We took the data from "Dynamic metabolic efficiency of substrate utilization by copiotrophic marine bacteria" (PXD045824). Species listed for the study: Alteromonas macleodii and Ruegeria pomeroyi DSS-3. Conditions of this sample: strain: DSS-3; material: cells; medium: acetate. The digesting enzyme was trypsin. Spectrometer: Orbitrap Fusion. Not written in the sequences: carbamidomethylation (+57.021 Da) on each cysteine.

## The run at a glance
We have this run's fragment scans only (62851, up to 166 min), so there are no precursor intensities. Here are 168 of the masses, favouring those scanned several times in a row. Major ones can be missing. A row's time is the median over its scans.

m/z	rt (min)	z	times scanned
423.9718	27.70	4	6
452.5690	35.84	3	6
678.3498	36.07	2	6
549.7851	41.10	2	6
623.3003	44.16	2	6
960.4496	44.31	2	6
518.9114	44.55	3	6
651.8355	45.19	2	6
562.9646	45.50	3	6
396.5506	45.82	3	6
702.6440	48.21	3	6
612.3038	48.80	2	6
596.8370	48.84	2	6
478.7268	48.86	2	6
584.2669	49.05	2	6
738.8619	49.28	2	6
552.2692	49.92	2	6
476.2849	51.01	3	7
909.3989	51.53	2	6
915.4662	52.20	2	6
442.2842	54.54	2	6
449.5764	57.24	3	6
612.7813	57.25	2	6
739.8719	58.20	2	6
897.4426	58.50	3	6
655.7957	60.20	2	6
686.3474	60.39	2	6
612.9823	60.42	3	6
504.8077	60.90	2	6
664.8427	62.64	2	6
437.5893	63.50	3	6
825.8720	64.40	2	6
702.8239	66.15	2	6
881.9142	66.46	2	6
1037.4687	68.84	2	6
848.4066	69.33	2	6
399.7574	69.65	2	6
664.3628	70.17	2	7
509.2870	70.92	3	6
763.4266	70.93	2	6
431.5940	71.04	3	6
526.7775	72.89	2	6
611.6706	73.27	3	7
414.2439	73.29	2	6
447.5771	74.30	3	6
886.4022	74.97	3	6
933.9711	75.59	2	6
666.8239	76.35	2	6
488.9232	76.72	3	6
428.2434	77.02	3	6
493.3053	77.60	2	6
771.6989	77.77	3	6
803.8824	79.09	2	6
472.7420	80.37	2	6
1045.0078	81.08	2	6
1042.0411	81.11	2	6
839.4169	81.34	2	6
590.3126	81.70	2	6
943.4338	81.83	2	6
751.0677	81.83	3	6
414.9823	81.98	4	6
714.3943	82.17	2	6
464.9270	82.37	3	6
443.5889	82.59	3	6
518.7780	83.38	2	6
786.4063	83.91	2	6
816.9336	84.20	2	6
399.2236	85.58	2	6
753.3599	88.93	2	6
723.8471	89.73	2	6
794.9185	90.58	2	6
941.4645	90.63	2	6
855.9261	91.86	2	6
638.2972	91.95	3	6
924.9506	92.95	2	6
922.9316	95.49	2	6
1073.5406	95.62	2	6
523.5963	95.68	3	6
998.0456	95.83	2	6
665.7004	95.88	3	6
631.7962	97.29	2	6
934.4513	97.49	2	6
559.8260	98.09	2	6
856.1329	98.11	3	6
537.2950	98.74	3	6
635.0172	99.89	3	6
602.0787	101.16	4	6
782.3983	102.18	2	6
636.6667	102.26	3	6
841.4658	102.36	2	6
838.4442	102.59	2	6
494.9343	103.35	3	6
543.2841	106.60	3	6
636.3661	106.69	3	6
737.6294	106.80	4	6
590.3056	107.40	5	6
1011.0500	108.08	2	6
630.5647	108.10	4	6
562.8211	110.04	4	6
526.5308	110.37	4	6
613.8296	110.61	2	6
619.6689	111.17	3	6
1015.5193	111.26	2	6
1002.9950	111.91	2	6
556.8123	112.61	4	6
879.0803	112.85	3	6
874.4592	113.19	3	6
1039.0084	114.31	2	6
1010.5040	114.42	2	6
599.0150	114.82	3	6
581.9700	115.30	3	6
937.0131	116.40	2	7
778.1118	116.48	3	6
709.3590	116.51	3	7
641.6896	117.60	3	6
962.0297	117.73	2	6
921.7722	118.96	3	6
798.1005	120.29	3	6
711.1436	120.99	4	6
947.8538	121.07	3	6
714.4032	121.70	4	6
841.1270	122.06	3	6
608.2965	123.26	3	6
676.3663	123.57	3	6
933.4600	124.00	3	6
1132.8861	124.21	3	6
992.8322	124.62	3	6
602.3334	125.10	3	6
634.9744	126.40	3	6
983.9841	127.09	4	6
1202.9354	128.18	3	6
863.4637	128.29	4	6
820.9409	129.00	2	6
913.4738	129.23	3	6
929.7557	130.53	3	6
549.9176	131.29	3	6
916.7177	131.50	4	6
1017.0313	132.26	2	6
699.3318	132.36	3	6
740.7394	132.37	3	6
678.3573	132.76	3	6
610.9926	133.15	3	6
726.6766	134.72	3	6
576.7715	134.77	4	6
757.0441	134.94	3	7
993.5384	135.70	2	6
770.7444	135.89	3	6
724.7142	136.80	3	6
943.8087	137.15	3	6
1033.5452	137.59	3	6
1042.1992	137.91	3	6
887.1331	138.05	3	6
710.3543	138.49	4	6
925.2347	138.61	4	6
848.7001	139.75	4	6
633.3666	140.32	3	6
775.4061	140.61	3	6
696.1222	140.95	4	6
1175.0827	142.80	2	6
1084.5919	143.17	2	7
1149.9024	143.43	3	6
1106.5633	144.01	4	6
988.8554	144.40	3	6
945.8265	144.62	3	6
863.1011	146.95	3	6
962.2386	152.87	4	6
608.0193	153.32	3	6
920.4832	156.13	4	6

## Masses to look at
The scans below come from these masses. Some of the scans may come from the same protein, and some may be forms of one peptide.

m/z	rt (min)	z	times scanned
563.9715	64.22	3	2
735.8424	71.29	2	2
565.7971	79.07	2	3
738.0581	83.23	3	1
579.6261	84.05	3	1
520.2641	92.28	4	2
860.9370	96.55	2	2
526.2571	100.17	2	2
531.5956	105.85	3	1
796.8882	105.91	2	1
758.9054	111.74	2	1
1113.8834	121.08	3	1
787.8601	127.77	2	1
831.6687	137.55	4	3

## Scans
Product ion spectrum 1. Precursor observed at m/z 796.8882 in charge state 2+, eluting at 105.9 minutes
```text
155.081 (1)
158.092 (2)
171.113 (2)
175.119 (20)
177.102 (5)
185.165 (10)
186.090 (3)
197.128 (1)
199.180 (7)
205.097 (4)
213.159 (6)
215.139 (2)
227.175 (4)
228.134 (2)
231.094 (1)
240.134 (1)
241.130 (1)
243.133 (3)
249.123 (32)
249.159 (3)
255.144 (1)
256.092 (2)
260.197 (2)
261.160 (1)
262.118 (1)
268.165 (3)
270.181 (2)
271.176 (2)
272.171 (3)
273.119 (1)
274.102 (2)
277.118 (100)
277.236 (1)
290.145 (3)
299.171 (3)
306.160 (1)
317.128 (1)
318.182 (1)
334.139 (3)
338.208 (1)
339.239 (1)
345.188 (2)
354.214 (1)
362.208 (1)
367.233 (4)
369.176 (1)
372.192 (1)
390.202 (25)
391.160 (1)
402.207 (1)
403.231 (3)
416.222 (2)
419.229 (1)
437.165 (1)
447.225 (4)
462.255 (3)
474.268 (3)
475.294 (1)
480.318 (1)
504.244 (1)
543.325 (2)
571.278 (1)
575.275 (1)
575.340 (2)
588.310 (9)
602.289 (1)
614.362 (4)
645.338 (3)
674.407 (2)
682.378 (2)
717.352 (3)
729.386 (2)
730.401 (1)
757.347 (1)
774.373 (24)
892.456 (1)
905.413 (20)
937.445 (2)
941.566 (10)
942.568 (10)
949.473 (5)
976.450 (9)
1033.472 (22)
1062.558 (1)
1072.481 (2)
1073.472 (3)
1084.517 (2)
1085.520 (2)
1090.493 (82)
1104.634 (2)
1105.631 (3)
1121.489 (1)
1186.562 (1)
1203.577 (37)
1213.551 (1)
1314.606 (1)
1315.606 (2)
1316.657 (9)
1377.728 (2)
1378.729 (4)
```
Best match: FEILGGAMGENALDR
Certainty: 99%
Protein: Large ribosomal subunit protein uL10 (rplJ, Q5LMQ3)
Peak labels: 158.092 y1-NH3; 171.113 int LG; 175.119 y1; 199.180 int IL-CO; 215.139 int EI-CO; 227.175 int IL; 228.134 int LGG; 243.133 int EI; 249.123 a2; 273.119 y2-NH3; 277.118 b2; 290.145 y2; 299.171 int NAL; 317.128 int GGAM; 362.208 a3; 372.192 b3-H2O; 390.202 b3; 403.231 y3; 474.268 y4; 571.278 y5-NH3; 588.310 y5; 602.289 y12^2; 717.352 y6; 757.347 y7-NH3; 774.373 y7; 905.413 y8; 976.450 y9; 1033.472 y10; 1072.481 y11-H2O; 1073.472 y11-NH3; 1090.493 y11; 1203.577 y12; 1316.657 y13
Probable co-eluting peptide: VLGSEYPGIVISDIK (2+, m/z 795.44): 213.159 b2; 260.197 y2; 270.181 b3; 462.255 y4; 575.340 y5; 674.407 y6; 941.566 y9; 1104.634 y10; 1377.728 y13

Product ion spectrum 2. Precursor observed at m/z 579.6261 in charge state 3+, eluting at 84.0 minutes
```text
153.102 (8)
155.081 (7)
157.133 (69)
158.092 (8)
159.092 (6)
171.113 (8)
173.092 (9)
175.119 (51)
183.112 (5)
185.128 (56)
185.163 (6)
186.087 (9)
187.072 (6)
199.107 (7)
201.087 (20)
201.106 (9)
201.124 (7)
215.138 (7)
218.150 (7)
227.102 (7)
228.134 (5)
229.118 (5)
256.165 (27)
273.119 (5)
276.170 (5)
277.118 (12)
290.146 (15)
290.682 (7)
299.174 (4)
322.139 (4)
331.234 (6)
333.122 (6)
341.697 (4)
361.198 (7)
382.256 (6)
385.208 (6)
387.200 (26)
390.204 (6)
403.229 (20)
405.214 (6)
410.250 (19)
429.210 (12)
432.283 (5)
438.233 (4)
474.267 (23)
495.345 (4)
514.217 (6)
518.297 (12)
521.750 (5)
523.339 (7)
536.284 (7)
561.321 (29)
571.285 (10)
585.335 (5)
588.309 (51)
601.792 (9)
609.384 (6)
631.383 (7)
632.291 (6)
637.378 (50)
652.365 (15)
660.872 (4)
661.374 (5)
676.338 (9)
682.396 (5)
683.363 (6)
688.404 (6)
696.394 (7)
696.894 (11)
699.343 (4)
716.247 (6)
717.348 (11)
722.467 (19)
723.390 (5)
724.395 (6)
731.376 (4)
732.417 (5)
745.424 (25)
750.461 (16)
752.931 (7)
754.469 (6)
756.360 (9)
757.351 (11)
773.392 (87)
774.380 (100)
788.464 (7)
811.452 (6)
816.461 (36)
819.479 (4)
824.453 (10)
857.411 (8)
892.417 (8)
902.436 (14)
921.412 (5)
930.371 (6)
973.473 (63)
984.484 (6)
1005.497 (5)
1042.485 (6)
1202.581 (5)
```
Compared with scan 1, the neutral mass is about 144.09 Da heavier. The peaks in common include that scan's y1, y2, y3, y4, y5, y6 and y7.
Best match: KFEILGGAM(+15.99)GENALDR
Certainty: 99%
Protein: Large ribosomal subunit protein uL10 (rplJ, Q5LMQ3)
Peak labels: 158.092 y1-NH3; 175.119 y1; 186.087 int GGA; 228.134 int LGG; 273.119 y2-NH3; 276.170 b2; 290.146 y2; 299.174 int NAL; 333.122 int GGAM(+15.99); 387.200 b3-H2O; 390.204 int FEI; 403.229 y3; 405.214 b3; 474.267 y4; 518.297 b4; 571.285 y5-NH3; 588.309 y5; 631.383 b5; 688.404 b6; 699.343 y6-H2O; 717.348 y6; 745.424 b7; 756.360 y7-H2O; 757.351 y7-NH3; 774.380 y7; 788.464 a8; 816.461 b8; 857.411 y8-CH4SO; 921.412 y8; 1042.485 y11-CH4SO
Probable co-eluting peptide: AIAEPDSIWR (2+, m/z 579.30): 185.128 b2; 256.165 b3; 361.198 y2; 385.208 b4; 676.338 y5; 773.392 y6; 902.436 y7; 973.473 y8

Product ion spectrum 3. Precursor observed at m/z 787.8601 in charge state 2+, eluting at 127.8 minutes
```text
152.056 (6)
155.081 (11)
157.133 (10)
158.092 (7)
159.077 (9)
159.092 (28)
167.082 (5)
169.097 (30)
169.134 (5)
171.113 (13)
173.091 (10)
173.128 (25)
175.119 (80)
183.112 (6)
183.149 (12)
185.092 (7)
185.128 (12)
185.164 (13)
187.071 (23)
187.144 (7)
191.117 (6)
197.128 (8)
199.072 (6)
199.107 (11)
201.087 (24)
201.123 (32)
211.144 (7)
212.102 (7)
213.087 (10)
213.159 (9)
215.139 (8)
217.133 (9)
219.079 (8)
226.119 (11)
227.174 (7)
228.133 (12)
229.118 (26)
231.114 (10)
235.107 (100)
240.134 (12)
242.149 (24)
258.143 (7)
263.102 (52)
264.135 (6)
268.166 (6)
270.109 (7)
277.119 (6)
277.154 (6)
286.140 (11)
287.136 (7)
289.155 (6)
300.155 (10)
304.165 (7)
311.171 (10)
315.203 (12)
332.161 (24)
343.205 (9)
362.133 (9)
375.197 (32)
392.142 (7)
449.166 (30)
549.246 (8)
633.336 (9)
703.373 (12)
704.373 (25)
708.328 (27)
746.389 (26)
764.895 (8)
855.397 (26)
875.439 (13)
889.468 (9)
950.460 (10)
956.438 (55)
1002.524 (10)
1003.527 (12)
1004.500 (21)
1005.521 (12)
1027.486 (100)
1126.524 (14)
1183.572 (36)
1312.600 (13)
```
Best match: DFEGVATFFADAER
Certainty: 99%
Protein: Acetyltransferase, GNAT family (SPO3248, Q5LNF7)
Peak labels: 155.081 int AT-H2O; 158.092 y1-NH3; 159.077 int EG-CO; 171.113 int VA; 173.091 int AT; 175.119 y1; 187.071 int EG; 201.087 int AE; 228.133 int GVA; 235.107 a2; 263.102 b2; 277.119 int FE; 286.140 int EGV; 287.136 y2-NH3; 304.165 y2; 375.197 y3; 392.142 b3; 449.166 b4; 708.328 y6; 855.397 y7; 956.438 y8; 1027.486 y9; 1183.572 y11; 1312.600 y12

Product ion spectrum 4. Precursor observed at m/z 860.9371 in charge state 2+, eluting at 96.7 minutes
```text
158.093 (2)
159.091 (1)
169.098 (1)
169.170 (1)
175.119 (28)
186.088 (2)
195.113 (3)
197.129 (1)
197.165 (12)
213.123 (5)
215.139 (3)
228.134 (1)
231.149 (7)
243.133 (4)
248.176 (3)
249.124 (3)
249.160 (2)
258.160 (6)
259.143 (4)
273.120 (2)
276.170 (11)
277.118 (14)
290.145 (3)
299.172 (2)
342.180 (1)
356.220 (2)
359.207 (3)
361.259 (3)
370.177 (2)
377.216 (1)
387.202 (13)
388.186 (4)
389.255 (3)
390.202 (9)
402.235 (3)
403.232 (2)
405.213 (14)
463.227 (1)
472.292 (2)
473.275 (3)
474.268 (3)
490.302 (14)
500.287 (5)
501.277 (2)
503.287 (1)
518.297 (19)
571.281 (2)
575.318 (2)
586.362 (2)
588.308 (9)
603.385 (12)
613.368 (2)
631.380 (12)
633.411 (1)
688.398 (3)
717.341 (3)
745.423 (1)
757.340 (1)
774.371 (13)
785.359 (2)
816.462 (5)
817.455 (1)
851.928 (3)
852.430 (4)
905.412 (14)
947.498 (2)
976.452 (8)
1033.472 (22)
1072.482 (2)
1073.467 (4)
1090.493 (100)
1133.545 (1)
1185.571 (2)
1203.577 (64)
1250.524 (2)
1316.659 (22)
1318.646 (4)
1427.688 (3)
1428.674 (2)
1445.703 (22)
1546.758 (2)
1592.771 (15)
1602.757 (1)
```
Against scan 2, the neutral mass is about 16.00 Da lighter. Shared peaks include scan 2's b7, b8, y1, y2, y3, y4, y5 and y7. Shifted by that mass: scan 2's y8 to 905.412.
Best match: KFEILGGAMGENALDR
Certainty: 99%
Protein: Large ribosomal subunit protein uL10 (rplJ, Q5LMQ3)
Peak labels: 158.093 y1-NH3; 175.119 y1; 186.088 int NA; 215.139 int EI-CO; 228.134 int LGG; 243.133 int EI; 248.176 a2; 249.124 int FE-CO; 258.160 b2-H2O; 259.143 b2-NH3; 273.120 y2-NH3; 276.170 b2; 277.118 int FE; 290.145 y2; 299.172 int NAL; 356.220 int EIL; 377.216 a3; 387.202 b3-H2O; 388.186 b3-NH3; 390.202 int FEI; 403.232 y3; 405.213 b3; 474.268 y4; 490.302 a4; 500.287 b4-H2O; 503.287 int FEIL; 518.297 b4; 571.281 y5-NH3; 588.308 y5; 603.385 a5; 613.368 b5-H2O; 631.380 b5; 688.398 b6; 745.423 b7; 757.340 y7-NH3; 774.371 y7; 816.462 b8; 851.928 precursor-H2O^2; 852.430 precursor-NH3^2; 905.412 y8; 947.498 b9; 976.452 y9; 1033.472 y10; 1072.482 y11-H2O; 1073.467 y11-NH3; 1090.493 y11; 1185.571 y12-H2O; 1203.577 y12; 1316.659 y13; 1318.646 b13; 1427.688 y14-H2O; 1428.674 y14-NH3; 1445.703 y14; 1546.758 b15; 1592.771 y15

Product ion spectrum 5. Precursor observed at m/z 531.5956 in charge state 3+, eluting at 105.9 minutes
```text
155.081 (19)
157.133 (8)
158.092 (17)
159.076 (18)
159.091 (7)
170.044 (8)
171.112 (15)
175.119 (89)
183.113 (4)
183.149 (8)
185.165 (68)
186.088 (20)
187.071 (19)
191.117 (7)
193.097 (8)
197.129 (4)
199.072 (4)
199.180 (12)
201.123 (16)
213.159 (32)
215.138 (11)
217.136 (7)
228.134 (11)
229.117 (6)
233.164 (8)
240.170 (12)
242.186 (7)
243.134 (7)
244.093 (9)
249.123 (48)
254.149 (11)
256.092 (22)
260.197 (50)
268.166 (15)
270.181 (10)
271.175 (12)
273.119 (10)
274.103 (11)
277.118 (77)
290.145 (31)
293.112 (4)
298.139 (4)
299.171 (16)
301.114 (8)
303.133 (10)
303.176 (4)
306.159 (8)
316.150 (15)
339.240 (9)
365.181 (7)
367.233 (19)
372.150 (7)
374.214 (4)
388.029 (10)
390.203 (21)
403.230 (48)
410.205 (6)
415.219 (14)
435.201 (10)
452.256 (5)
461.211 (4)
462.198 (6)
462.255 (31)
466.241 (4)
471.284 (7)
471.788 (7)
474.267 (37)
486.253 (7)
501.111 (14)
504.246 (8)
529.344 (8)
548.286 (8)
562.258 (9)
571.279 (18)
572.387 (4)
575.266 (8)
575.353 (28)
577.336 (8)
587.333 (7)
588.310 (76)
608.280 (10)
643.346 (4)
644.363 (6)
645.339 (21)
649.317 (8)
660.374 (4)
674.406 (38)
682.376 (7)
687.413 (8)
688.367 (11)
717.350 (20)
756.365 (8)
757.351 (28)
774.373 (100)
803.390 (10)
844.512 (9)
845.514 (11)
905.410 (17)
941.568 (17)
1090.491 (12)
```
Same neutral mass as scan 1, at another charge and at about the same time. Recurring here: scan 1's y2, y3, y4, y5, y6, y7, y8 and y11.
Best match: FEILGGAMGENALDR
Certainty: 99%
Protein: Large ribosomal subunit protein uL10 (rplJ, Q5LMQ3)
Peak labels: 158.092 y1-NH3; 159.076 int GE-CO; 171.112 int LG; 175.119 y1; 186.088 int NA; 187.071 int GE; 201.123 int LD-CO; 215.138 int EI-CO; 228.134 int LGG; 229.117 int LD; 243.134 int EI; 244.093 int EN; 249.123 a2; 273.119 y2-NH3; 277.118 b2; 290.145 y2; 299.171 int NAL; 301.114 int GEN; 372.150 int GENA; 390.203 b3; 403.230 y3; 474.267 y4; 571.279 y5-NH3; 588.310 y5; 660.374 a7; 688.367 b7; 717.350 y6; 756.365 y7-H2O; 757.351 y7-NH3; 774.373 y7; 905.410 y8; 1090.491 y11
Probable co-eluting peptide: VLGSEYPGIVISDIK (3+, m/z 530.63): 213.159 b2; 260.197 y2; 270.181 b3; 462.255 y4; 486.253 b5; 649.317 b6; 674.406 y6; 803.390 b8; 844.512 y8; 941.568 y9

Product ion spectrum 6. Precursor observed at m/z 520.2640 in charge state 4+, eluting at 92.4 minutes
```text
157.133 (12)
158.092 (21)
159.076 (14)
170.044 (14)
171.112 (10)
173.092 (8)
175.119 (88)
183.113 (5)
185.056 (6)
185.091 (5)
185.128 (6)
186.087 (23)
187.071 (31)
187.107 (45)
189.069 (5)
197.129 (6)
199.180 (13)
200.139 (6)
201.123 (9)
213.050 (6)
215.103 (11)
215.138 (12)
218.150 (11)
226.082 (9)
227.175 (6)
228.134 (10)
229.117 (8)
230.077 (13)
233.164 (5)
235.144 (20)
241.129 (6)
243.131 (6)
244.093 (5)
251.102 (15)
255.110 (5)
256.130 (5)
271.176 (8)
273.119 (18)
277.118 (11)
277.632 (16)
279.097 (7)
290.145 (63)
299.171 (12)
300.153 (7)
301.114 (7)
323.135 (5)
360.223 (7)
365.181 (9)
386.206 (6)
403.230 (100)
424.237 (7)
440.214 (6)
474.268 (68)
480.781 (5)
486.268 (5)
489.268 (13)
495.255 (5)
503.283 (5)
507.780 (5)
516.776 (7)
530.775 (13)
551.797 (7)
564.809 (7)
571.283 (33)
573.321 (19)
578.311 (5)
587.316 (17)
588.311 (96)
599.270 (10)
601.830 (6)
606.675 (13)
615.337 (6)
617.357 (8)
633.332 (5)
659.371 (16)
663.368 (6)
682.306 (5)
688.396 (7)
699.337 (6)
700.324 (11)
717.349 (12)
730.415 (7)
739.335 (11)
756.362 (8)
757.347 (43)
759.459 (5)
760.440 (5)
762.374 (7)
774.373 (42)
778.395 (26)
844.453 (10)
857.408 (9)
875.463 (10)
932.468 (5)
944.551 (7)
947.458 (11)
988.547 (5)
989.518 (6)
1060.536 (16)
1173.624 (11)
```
Compared with scan 4, this peptide measures about 357.17 Da heavier. The peaks in common include scan 4's y1, y2, y3, y4, y5 and y7. Moved by the same mass: that scan's b2 to 633.332 (b5 here), b3 to 762.374 (b6 here), b4 to 875.463 (b7 here), b5 to 988.547 (b8 here), b8 to 1173.624 (b11 here).
Best match: DNKKFEILGGAMGENALDR
Certainty: 99%
Protein: Large ribosomal subunit protein uL10 (rplJ, Q5LMQ3)
Peak labels: 157.133 int AL-CO; 158.092 y1-NH3; 159.076 int GE-CO; 171.112 int LG; 175.119 y1; 185.128 int AL; 186.087 int NA; 187.071 int GE; 189.069 int MG; 199.180 int IL-CO; 201.123 int LD-CO; 213.050 b2-NH3; 226.082 int EN-H2O; 227.175 int IL; 228.134 int LGG; 229.117 int LD; 230.077 b2; 244.093 int EN; 273.119 y2-NH3; 277.118 int FE; 290.145 y2; 299.171 int NAL; 300.153 int ALD; 301.114 int GEN; 386.206 y3-NH3; 403.230 y3; 474.268 y4; 486.268 b4; 503.283 int FEIL; 551.797 b10^2; 571.283 y5-NH3; 578.311 b11-H2O^2; 587.316 b11^2; 588.311 y5; 633.332 b5; 699.337 y6-H2O; 700.324 y6-NH3; 717.349 y6; 756.362 y7-H2O; 757.347 y7-NH3; 762.374 b6; 774.373 y7; 875.463 b7; 988.547 b8; 1173.624 b11
Probable co-eluting peptide: DVTTAEVNAAVEAAAK (3+, m/z 520.60): 215.103 b2; 218.150 y2; 360.223 y4; 489.268 y5; 659.371 y7; 844.453 y9

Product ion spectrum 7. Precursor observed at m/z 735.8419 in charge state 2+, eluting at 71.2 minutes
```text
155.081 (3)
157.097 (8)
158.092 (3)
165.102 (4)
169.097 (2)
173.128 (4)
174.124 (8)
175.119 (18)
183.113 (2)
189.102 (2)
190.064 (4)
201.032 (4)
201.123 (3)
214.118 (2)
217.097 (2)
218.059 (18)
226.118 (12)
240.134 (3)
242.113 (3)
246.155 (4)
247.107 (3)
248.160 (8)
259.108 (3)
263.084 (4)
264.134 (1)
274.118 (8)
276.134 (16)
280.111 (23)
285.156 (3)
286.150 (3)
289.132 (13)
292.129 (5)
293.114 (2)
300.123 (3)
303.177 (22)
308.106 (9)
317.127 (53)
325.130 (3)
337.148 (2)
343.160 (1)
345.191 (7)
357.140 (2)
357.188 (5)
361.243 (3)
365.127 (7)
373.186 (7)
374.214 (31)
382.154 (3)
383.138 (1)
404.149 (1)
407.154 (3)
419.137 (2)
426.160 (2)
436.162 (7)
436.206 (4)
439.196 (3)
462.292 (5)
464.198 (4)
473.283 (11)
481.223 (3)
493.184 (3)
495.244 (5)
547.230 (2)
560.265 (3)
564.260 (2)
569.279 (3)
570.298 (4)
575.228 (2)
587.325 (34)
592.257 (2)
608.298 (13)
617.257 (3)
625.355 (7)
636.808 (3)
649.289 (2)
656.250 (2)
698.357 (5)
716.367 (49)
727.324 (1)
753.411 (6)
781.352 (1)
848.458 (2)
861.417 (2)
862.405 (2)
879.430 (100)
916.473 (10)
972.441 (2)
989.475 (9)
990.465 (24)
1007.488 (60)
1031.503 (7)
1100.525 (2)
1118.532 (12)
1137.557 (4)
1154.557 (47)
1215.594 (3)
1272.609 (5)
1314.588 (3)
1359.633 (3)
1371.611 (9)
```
Best match: VGCFQYENVAGAR
Certainty: 99%
Protein: Ribosomal protein uS12 methylthiotransferase RimO (rimO, Q5LUV8)
Peak labels: 157.097 b2; 158.092 y1-NH3; 175.119 y1; 190.064 int GC-CO; 214.118 int NV; 218.059 int GC; 246.155 y2; 264.134 int QY-CO; 276.134 int FQ; 280.111 int CF-CO; 285.156 int NVA; 286.150 y3-NH3; 289.132 a3; 292.129 int QY; 293.114 int YE; 303.177 y3; 308.106 int CF; 317.127 b3; 343.160 int ENV; 357.188 y4-NH3; 365.127 int GCF; 374.214 y4; 407.154 int YEN; 436.162 int CFQ; 439.196 int FQY; 464.198 b4; 473.283 y5; 493.184 int GCFQ; 495.244 y9-H2O^2; 564.260 a5; 570.298 y6-NH3; 575.228 b5-NH3; 587.325 y6; 592.257 b5; 649.289 y11-NH3^2; 698.357 y7-H2O; 716.367 y7; 727.324 precursor-NH3^2; 861.417 y8-H2O; 862.405 y8-NH3; 879.430 y8; 989.475 y9-H2O; 990.465 y9-NH3; 1007.488 y9; 1154.557 y10; 1314.588 y11; 1371.611 y12

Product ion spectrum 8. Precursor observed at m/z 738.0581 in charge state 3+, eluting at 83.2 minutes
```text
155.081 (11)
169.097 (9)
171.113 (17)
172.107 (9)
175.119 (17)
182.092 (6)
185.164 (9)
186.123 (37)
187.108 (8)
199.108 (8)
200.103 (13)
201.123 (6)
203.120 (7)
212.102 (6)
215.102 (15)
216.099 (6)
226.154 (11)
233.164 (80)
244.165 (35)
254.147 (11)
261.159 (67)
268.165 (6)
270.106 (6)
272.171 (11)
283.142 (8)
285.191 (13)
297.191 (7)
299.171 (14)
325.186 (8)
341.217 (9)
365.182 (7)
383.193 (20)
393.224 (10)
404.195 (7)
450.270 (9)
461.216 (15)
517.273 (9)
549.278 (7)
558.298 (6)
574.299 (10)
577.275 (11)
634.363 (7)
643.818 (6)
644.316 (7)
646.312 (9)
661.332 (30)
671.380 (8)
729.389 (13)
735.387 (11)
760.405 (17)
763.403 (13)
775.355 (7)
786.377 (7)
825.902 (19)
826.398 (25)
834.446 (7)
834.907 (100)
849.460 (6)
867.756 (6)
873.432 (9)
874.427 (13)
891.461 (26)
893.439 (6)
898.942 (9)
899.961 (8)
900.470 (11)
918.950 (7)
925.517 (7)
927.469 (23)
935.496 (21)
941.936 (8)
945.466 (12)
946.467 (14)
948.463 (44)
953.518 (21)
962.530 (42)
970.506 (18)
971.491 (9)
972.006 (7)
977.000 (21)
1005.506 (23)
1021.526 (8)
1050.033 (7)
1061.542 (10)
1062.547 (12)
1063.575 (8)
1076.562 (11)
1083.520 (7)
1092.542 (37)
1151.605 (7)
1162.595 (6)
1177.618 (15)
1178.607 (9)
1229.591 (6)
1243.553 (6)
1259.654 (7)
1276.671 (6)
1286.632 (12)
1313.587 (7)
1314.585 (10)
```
Best match: LGTAATRPGQPTIGMVSLGCPK
Certainty: 99%
Protein: Ribosomal protein uS12 methylthiotransferase RimO (rimO, Q5LUV8)
Peak labels: 171.113 b2; 226.154 y2-H2O; 244.165 y2; 254.147 b3-H2O; 283.142 int PGQ; 325.186 b4-H2O; 404.195 y3; 461.216 y4; 517.273 b11-NH3^2; 574.299 y5; 644.316 y6-NH3; 661.332 y6; 671.380 b7; 760.405 y7; 873.432 y8-H2O; 874.427 y8-NH3; 891.461 y17-NH3^2; 899.961 y17^2; 900.470 y17^2 M+1; 925.517 a10; 935.496 y18^2; 948.463 y9; 953.518 b10; 1021.526 y20^2; 1050.033 y21^2; 1061.542 y10; 1062.547 y10 M+1; 1151.605 b12; 1162.595 y11; 1259.654 y12
Probable co-eluting peptide: FLVGKPGLDGHSNGAEQIAFR (3+, m/z 738.39): 175.119 y1; 261.159 b2; 393.224 y3; 634.363 y5; 763.403 y6; 834.446 y7; 1005.506 y9; 1092.542 y10; 1229.591 y11

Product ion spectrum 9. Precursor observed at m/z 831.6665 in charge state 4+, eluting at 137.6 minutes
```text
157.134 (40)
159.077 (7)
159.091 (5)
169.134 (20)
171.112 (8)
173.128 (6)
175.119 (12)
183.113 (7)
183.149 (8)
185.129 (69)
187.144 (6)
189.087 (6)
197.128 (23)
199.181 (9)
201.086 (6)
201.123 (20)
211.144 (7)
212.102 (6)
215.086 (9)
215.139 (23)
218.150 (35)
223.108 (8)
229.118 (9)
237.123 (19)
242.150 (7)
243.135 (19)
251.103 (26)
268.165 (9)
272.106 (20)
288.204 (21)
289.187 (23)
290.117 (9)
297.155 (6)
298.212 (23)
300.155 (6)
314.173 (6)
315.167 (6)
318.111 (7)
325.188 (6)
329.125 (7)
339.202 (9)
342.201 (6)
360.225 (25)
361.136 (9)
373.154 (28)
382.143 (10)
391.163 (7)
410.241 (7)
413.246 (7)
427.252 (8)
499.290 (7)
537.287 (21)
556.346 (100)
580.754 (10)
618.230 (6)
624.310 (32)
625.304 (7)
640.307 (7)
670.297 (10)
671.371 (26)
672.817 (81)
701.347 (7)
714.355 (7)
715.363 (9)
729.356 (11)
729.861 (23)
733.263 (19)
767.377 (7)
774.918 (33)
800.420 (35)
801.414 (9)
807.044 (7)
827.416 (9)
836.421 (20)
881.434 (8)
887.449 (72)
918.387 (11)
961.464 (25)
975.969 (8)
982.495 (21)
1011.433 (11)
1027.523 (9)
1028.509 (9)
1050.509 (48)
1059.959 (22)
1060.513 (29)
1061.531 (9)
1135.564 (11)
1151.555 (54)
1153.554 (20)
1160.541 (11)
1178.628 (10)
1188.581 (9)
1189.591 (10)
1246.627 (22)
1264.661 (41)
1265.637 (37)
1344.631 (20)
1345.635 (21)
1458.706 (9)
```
Best match: IALEGKPCASMADLLTGMTVLTYSEDPVAAAK
Certainty: 99%
Protein: Large ribosomal subunit protein uL10 (rplJ, Q5LMQ3)
Peak labels: 157.134 a2; 159.077 int AS; 169.134 int PV-CO; 171.112 int VA; 185.129 b2; 187.144 int LT-CO; 197.128 int PV; 201.123 y2-NH3; 215.139 int LT; 218.150 y2; 223.108 int YS-CO; 229.118 int DL; 242.150 int VAA; 243.135 int LE; 251.103 int YS; 268.165 int PVA; 272.106 int ASM-H2O; 289.187 y3; 290.117 int ASM; 297.155 int EGK-H2O; 298.212 b3; 300.155 int LEG; 314.173 int ALE; 315.167 int EGK; 318.111 int MAD; 329.125 int PCA; 339.202 int PVAA; 342.201 int DLL; 360.225 y4; 391.163 int TGMT; 410.241 int PVAAA; 427.252 b4; 556.346 y6; 624.310 y12-NH3^2; 671.371 y7; 672.817 b13^2; 729.356 b14^2; 800.420 y8; 827.416 precursor-NH3^4; 836.421 b16^2; 887.449 y9; 1027.523 b10; 1050.509 y10; 1151.555 y11; 1246.627 y12-H2O; 1264.661 y12; 1344.631 b13; 1345.635 b13 M+1

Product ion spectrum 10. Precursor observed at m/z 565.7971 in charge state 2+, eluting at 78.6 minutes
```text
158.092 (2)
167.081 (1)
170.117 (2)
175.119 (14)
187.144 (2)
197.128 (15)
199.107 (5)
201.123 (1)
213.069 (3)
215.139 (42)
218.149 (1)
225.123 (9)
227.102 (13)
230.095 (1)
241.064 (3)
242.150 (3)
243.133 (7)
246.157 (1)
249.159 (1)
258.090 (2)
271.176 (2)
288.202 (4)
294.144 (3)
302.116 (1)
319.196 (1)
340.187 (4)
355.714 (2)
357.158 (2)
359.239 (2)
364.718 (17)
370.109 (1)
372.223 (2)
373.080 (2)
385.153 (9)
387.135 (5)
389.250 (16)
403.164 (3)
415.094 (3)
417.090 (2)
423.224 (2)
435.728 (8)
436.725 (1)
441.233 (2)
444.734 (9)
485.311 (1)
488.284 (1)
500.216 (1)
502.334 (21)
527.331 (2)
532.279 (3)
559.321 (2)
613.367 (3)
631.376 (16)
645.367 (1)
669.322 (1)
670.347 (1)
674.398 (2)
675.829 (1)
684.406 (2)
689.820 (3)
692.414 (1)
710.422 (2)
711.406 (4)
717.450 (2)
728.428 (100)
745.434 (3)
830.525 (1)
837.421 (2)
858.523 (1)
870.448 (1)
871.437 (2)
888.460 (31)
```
Best match: EICPEITLR
Certainty: 99%
Protein: Ribosomal protein uS12 methylthiotransferase RimO (rimO, Q5LUV8)
Peak labels: 158.092 y1-NH3; 175.119 y1; 199.107 int PE-CO; 215.139 a2; 225.123 b2-H2O; 227.102 int PE; 230.095 int CP-CO; 243.133 b2; 258.090 int CP; 271.176 y2-NH3; 288.202 y2; 340.187 int PEI; 355.714 y6-H2O^2; 364.718 y6^2; 372.223 y3-NH3; 385.153 b3-H2O; 387.135 int CPE; 389.250 y3; 403.164 b3; 435.728 y7-H2O^2; 441.233 int PEIT; 444.734 y7^2; 485.311 y4-NH3; 500.216 b4; 502.334 y4; 613.367 y5-H2O; 631.376 y5; 710.422 y6-H2O; 711.406 y6-NH3; 728.428 y6; 870.448 y7-H2O; 871.437 y7-NH3; 888.460 y7

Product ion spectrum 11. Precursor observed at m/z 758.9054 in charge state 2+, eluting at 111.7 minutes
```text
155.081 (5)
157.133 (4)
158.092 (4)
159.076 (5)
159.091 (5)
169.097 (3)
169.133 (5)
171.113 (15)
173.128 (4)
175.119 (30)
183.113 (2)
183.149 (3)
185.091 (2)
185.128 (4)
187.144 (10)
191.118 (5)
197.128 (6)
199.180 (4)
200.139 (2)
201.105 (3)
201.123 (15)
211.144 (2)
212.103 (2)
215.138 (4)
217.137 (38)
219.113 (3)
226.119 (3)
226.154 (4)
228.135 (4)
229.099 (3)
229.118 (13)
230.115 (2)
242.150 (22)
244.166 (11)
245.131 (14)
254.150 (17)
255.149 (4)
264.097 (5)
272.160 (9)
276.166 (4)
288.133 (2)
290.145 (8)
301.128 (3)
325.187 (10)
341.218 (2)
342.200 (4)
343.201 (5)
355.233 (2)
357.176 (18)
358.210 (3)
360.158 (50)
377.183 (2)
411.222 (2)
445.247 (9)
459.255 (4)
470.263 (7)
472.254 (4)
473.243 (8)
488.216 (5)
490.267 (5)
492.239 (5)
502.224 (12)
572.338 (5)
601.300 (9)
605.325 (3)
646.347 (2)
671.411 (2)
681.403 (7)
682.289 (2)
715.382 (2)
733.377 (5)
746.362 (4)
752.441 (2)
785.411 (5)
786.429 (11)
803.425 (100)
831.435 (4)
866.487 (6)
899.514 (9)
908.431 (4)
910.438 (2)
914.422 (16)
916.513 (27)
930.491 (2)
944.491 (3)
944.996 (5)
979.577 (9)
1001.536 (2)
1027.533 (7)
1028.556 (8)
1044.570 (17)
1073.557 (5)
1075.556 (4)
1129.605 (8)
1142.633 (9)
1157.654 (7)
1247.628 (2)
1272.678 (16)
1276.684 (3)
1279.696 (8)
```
Best match: MIDLQIPTLTTDR
Certainty: 99%
Protein: Acetyltransferase, GNAT family (SPO3248, Q5LNF7)
Peak labels: 158.092 y1-NH3; 175.119 y1; 183.149 int IP-CO; 187.144 int TL-CO; 197.128 int TL-H2O; 201.123 int ID-CO; 211.144 int IP; 215.138 int TL; 217.137 a2; 229.118 int ID; 242.150 int LQ; 245.131 b2; 290.145 y2; 342.200 int IDL; 355.233 int LQI; 357.176 int DLQ; 360.158 b3; 445.247 a4; 470.263 int IDLQ; 473.243 b4; 492.239 y4; 601.300 b5; 605.325 y5; 785.411 y7-H2O; 803.425 y7; 916.513 y8; 1027.533 y9-NH3; 1044.570 y9; 1157.654 y10; 1272.678 y11

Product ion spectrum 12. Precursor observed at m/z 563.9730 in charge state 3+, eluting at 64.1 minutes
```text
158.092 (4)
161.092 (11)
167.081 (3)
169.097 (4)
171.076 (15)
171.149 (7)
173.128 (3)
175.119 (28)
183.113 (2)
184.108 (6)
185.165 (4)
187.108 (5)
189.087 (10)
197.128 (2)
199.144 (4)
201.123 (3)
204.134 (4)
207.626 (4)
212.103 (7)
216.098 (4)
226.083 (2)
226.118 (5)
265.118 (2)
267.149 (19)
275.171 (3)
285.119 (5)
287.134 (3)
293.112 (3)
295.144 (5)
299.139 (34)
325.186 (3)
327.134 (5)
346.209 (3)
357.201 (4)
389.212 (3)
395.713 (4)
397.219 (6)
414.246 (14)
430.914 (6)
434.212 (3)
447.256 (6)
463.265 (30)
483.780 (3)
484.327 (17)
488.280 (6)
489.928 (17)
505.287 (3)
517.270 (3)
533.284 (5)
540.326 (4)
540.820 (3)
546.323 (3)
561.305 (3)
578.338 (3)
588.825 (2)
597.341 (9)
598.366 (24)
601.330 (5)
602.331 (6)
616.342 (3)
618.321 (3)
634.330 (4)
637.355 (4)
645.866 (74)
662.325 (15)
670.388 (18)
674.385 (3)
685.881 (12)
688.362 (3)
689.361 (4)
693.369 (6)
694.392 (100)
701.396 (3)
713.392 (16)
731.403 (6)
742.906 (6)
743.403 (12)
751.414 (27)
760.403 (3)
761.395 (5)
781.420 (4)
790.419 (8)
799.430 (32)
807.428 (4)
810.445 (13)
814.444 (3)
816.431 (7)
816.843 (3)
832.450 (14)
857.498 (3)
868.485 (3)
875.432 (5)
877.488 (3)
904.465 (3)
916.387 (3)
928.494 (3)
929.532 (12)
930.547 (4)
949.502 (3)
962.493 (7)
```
Best match: STNPPNLRPDLAPAAR
Certainty: 99%
Protein: Ribosomal protein uS12 methylthiotransferase RimO (rimO, Q5LUV8)
Peak labels: 158.092 y1-NH3; 161.092 a2; 169.097 int AP; 171.076 b2-H2O; 175.119 y1; 184.108 int NP-CO; 189.087 b2; 207.626 y4^2; 212.103 int NP; 216.098 int TN; 285.119 b3-H2O; 325.186 int PNL; 357.201 y7^2; 397.219 y4-NH3; 414.246 y4; 463.265 y13^3; 483.780 y9^2; 578.338 int PPNLR; 588.825 y11-NH3^2; 597.341 y11^2; 598.366 y6; 637.355 y12-NH3^2; 645.866 y12^2; 685.881 y13-NH3^2; 693.369 int PNLRPD; 694.392 y13^2; 713.392 y7; 742.906 y14-NH3^2; 751.414 y14^2; 810.445 y8
Probable co-eluting peptide: RDVLTTGIAASPGAATGK (3+, m/z 562.64): 204.134 y2; 447.256 y5; 601.330 y7; 688.362 y8; 743.403 b7

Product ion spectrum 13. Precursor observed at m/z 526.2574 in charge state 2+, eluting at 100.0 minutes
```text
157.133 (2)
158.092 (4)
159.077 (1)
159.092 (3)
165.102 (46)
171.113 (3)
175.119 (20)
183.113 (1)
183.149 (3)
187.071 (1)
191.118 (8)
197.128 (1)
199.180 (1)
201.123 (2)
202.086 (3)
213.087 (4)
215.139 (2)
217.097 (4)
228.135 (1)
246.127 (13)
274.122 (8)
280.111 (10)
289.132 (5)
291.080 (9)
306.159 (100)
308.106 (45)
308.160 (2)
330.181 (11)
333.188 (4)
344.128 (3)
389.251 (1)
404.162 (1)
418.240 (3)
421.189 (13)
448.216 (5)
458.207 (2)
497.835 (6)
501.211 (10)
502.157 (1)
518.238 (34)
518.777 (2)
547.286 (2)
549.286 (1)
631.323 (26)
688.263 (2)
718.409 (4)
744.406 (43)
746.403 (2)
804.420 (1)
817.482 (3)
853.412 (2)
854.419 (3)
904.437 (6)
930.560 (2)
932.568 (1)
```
Best match: FCIIPDMR
Certainty: 99%
Protein: Ribosomal protein uS12 methylthiotransferase RimO (rimO, Q5LUV8)
Peak labels: 158.092 y1-NH3; 175.119 y1; 213.087 int PD; 246.127 int CI-CO; 274.122 int CI; 280.111 a2; 289.132 y2-NH3; 306.159 y2; 308.106 b2; 344.128 int PDM; 404.162 y3-NH3; 421.189 b3; 501.211 y4-NH3; 518.238 y4; 631.323 b5; 744.406 y6; 904.437 y7

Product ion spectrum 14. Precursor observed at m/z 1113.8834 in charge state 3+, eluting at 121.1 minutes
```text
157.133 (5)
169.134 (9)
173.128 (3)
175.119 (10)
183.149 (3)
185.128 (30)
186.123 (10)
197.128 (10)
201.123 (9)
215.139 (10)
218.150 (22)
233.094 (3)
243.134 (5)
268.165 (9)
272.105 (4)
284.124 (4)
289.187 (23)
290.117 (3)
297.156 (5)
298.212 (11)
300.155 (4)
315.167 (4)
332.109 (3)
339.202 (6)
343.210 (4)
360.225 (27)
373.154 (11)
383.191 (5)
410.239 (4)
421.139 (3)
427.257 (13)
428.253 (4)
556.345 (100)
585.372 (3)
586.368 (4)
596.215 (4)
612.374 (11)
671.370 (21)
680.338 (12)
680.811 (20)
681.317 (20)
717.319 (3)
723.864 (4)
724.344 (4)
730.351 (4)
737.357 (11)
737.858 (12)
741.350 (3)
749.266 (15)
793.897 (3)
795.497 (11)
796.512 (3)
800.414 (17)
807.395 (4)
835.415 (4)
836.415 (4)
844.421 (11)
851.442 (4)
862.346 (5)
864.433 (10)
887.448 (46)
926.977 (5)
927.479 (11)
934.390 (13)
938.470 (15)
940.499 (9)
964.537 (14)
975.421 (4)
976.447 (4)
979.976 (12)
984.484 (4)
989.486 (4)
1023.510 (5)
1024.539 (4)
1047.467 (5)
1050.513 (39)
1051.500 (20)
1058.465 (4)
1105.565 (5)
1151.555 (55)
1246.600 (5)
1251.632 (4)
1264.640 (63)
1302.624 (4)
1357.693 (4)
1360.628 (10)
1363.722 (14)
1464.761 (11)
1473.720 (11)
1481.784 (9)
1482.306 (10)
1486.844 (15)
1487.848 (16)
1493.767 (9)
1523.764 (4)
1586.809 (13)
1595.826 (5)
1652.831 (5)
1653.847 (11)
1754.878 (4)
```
Against scan 9, the neutral mass is about 15.99 Da heavier. The peaks in common include scan 9's y4, y6, y7, y8, y9, y10, y11 and y12. Moved by the same mass, divided by the ion's charge: scan 9's b13 to 1360.628, b13^2 to 680.811, b14^2 to 737.357, b16^2 to 844.421.
Best match: IALEGKPCASM(+15.99)ADLLTGMTVLTYSEDPVAAAK
Certainty: 99%
Protein: Large ribosomal subunit protein uL10 (rplJ, Q5LMQ3)
Peak labels: 157.133 a2; 169.134 int PV-CO; 185.128 b2; 186.123 int GK; 197.128 int PV; 201.123 y2-NH3; 215.139 int LT; 218.150 y2; 233.094 int MT; 243.134 int LE; 268.165 int PVA; 272.105 int TGM-H2O; 289.187 y3; 290.117 int TGM; 297.156 int EGK-H2O; 298.212 b3; 300.155 int LEG; 315.167 int EGK; 332.109 int SED; 339.202 int PVAA; 360.225 y4; 383.191 int DPVA; 410.239 int PVAAA; 421.139 int SM(+15.99)AD; 427.257 b4; 428.253 int LEGK; 556.345 y6; 612.374 b6; 671.370 y7; 680.811 b13^2; 681.317 b13^2 M+1; 723.864 y14-H2O^2; 737.357 b14^2; 737.858 b14^2 M+1; 793.897 b15^2; 800.414 y8; 835.415 b16-H2O^2; 844.421 b16^2; 851.442 b8-H2O; 864.433 b17-NH3^2; 887.448 y9; 938.470 b18^2; 940.499 b9; 979.976 b19-H2O^2; 1050.513 y10; 1151.555 y11; 1264.640 y12; 1360.628 b13; 1363.722 y13; 1464.761 y14; 1473.720 b14; 1586.809 b15; 1595.826 y15; 1652.831 y16

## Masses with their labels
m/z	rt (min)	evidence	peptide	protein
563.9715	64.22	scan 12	STNPPNLRPDLAPAAR	rimO
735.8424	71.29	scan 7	VGCFQYENVAGAR	rimO
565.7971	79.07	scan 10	EICPEITLR	rimO
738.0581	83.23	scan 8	LGTAATRPGQPTIGMVSLGCPK	rimO
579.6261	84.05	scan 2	KFEILGGAM(+15.99)GENALDR	rplJ
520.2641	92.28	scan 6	DNKKFEILGGAMGENALDR	rplJ
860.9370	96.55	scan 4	KFEILGGAMGENALDR	rplJ
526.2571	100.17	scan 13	FCIIPDMR	rimO
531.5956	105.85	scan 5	FEILGGAMGENALDR	rplJ
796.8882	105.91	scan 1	FEILGGAMGENALDR	rplJ
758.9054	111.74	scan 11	MIDLQIPTLTTDR	Acetyltransferase, GNAT family (Q5LNF7)
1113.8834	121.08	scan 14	IALEGKPCASM(+15.99)ADLLTGMTVLTYSEDPVAAAK	rplJ
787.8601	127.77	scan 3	DFEGVATFFADAER	Acetyltransferase, GNAT family (Q5LNF7)
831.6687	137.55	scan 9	IALEGKPCASMADLLTGMTVLTYSEDPVAAAK	rplJ

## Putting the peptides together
- Scans 1, 2, 4, 5, 6, 9 and 14: 4 peptides of Large ribosomal subunit protein uL10 (rplJ, Q5LMQ3). These scans cover residues 60-91 and 99-117 of its 172 residues.
- Scans 3 and 11: 2 peptides of Acetyltransferase, GNAT family (SPO3248, Q5LNF7). These scans cover residues 1-13 and 23-36 of its 178 residues.
- Scans 7, 8, 10, 12 and 13: 5 peptides of Ribosomal protein uS12 methylthiotransferase RimO (rimO, Q5LUV8). These scans cover residues 5-42, 178-185, 317-325 and 355-367 of its 466 residues.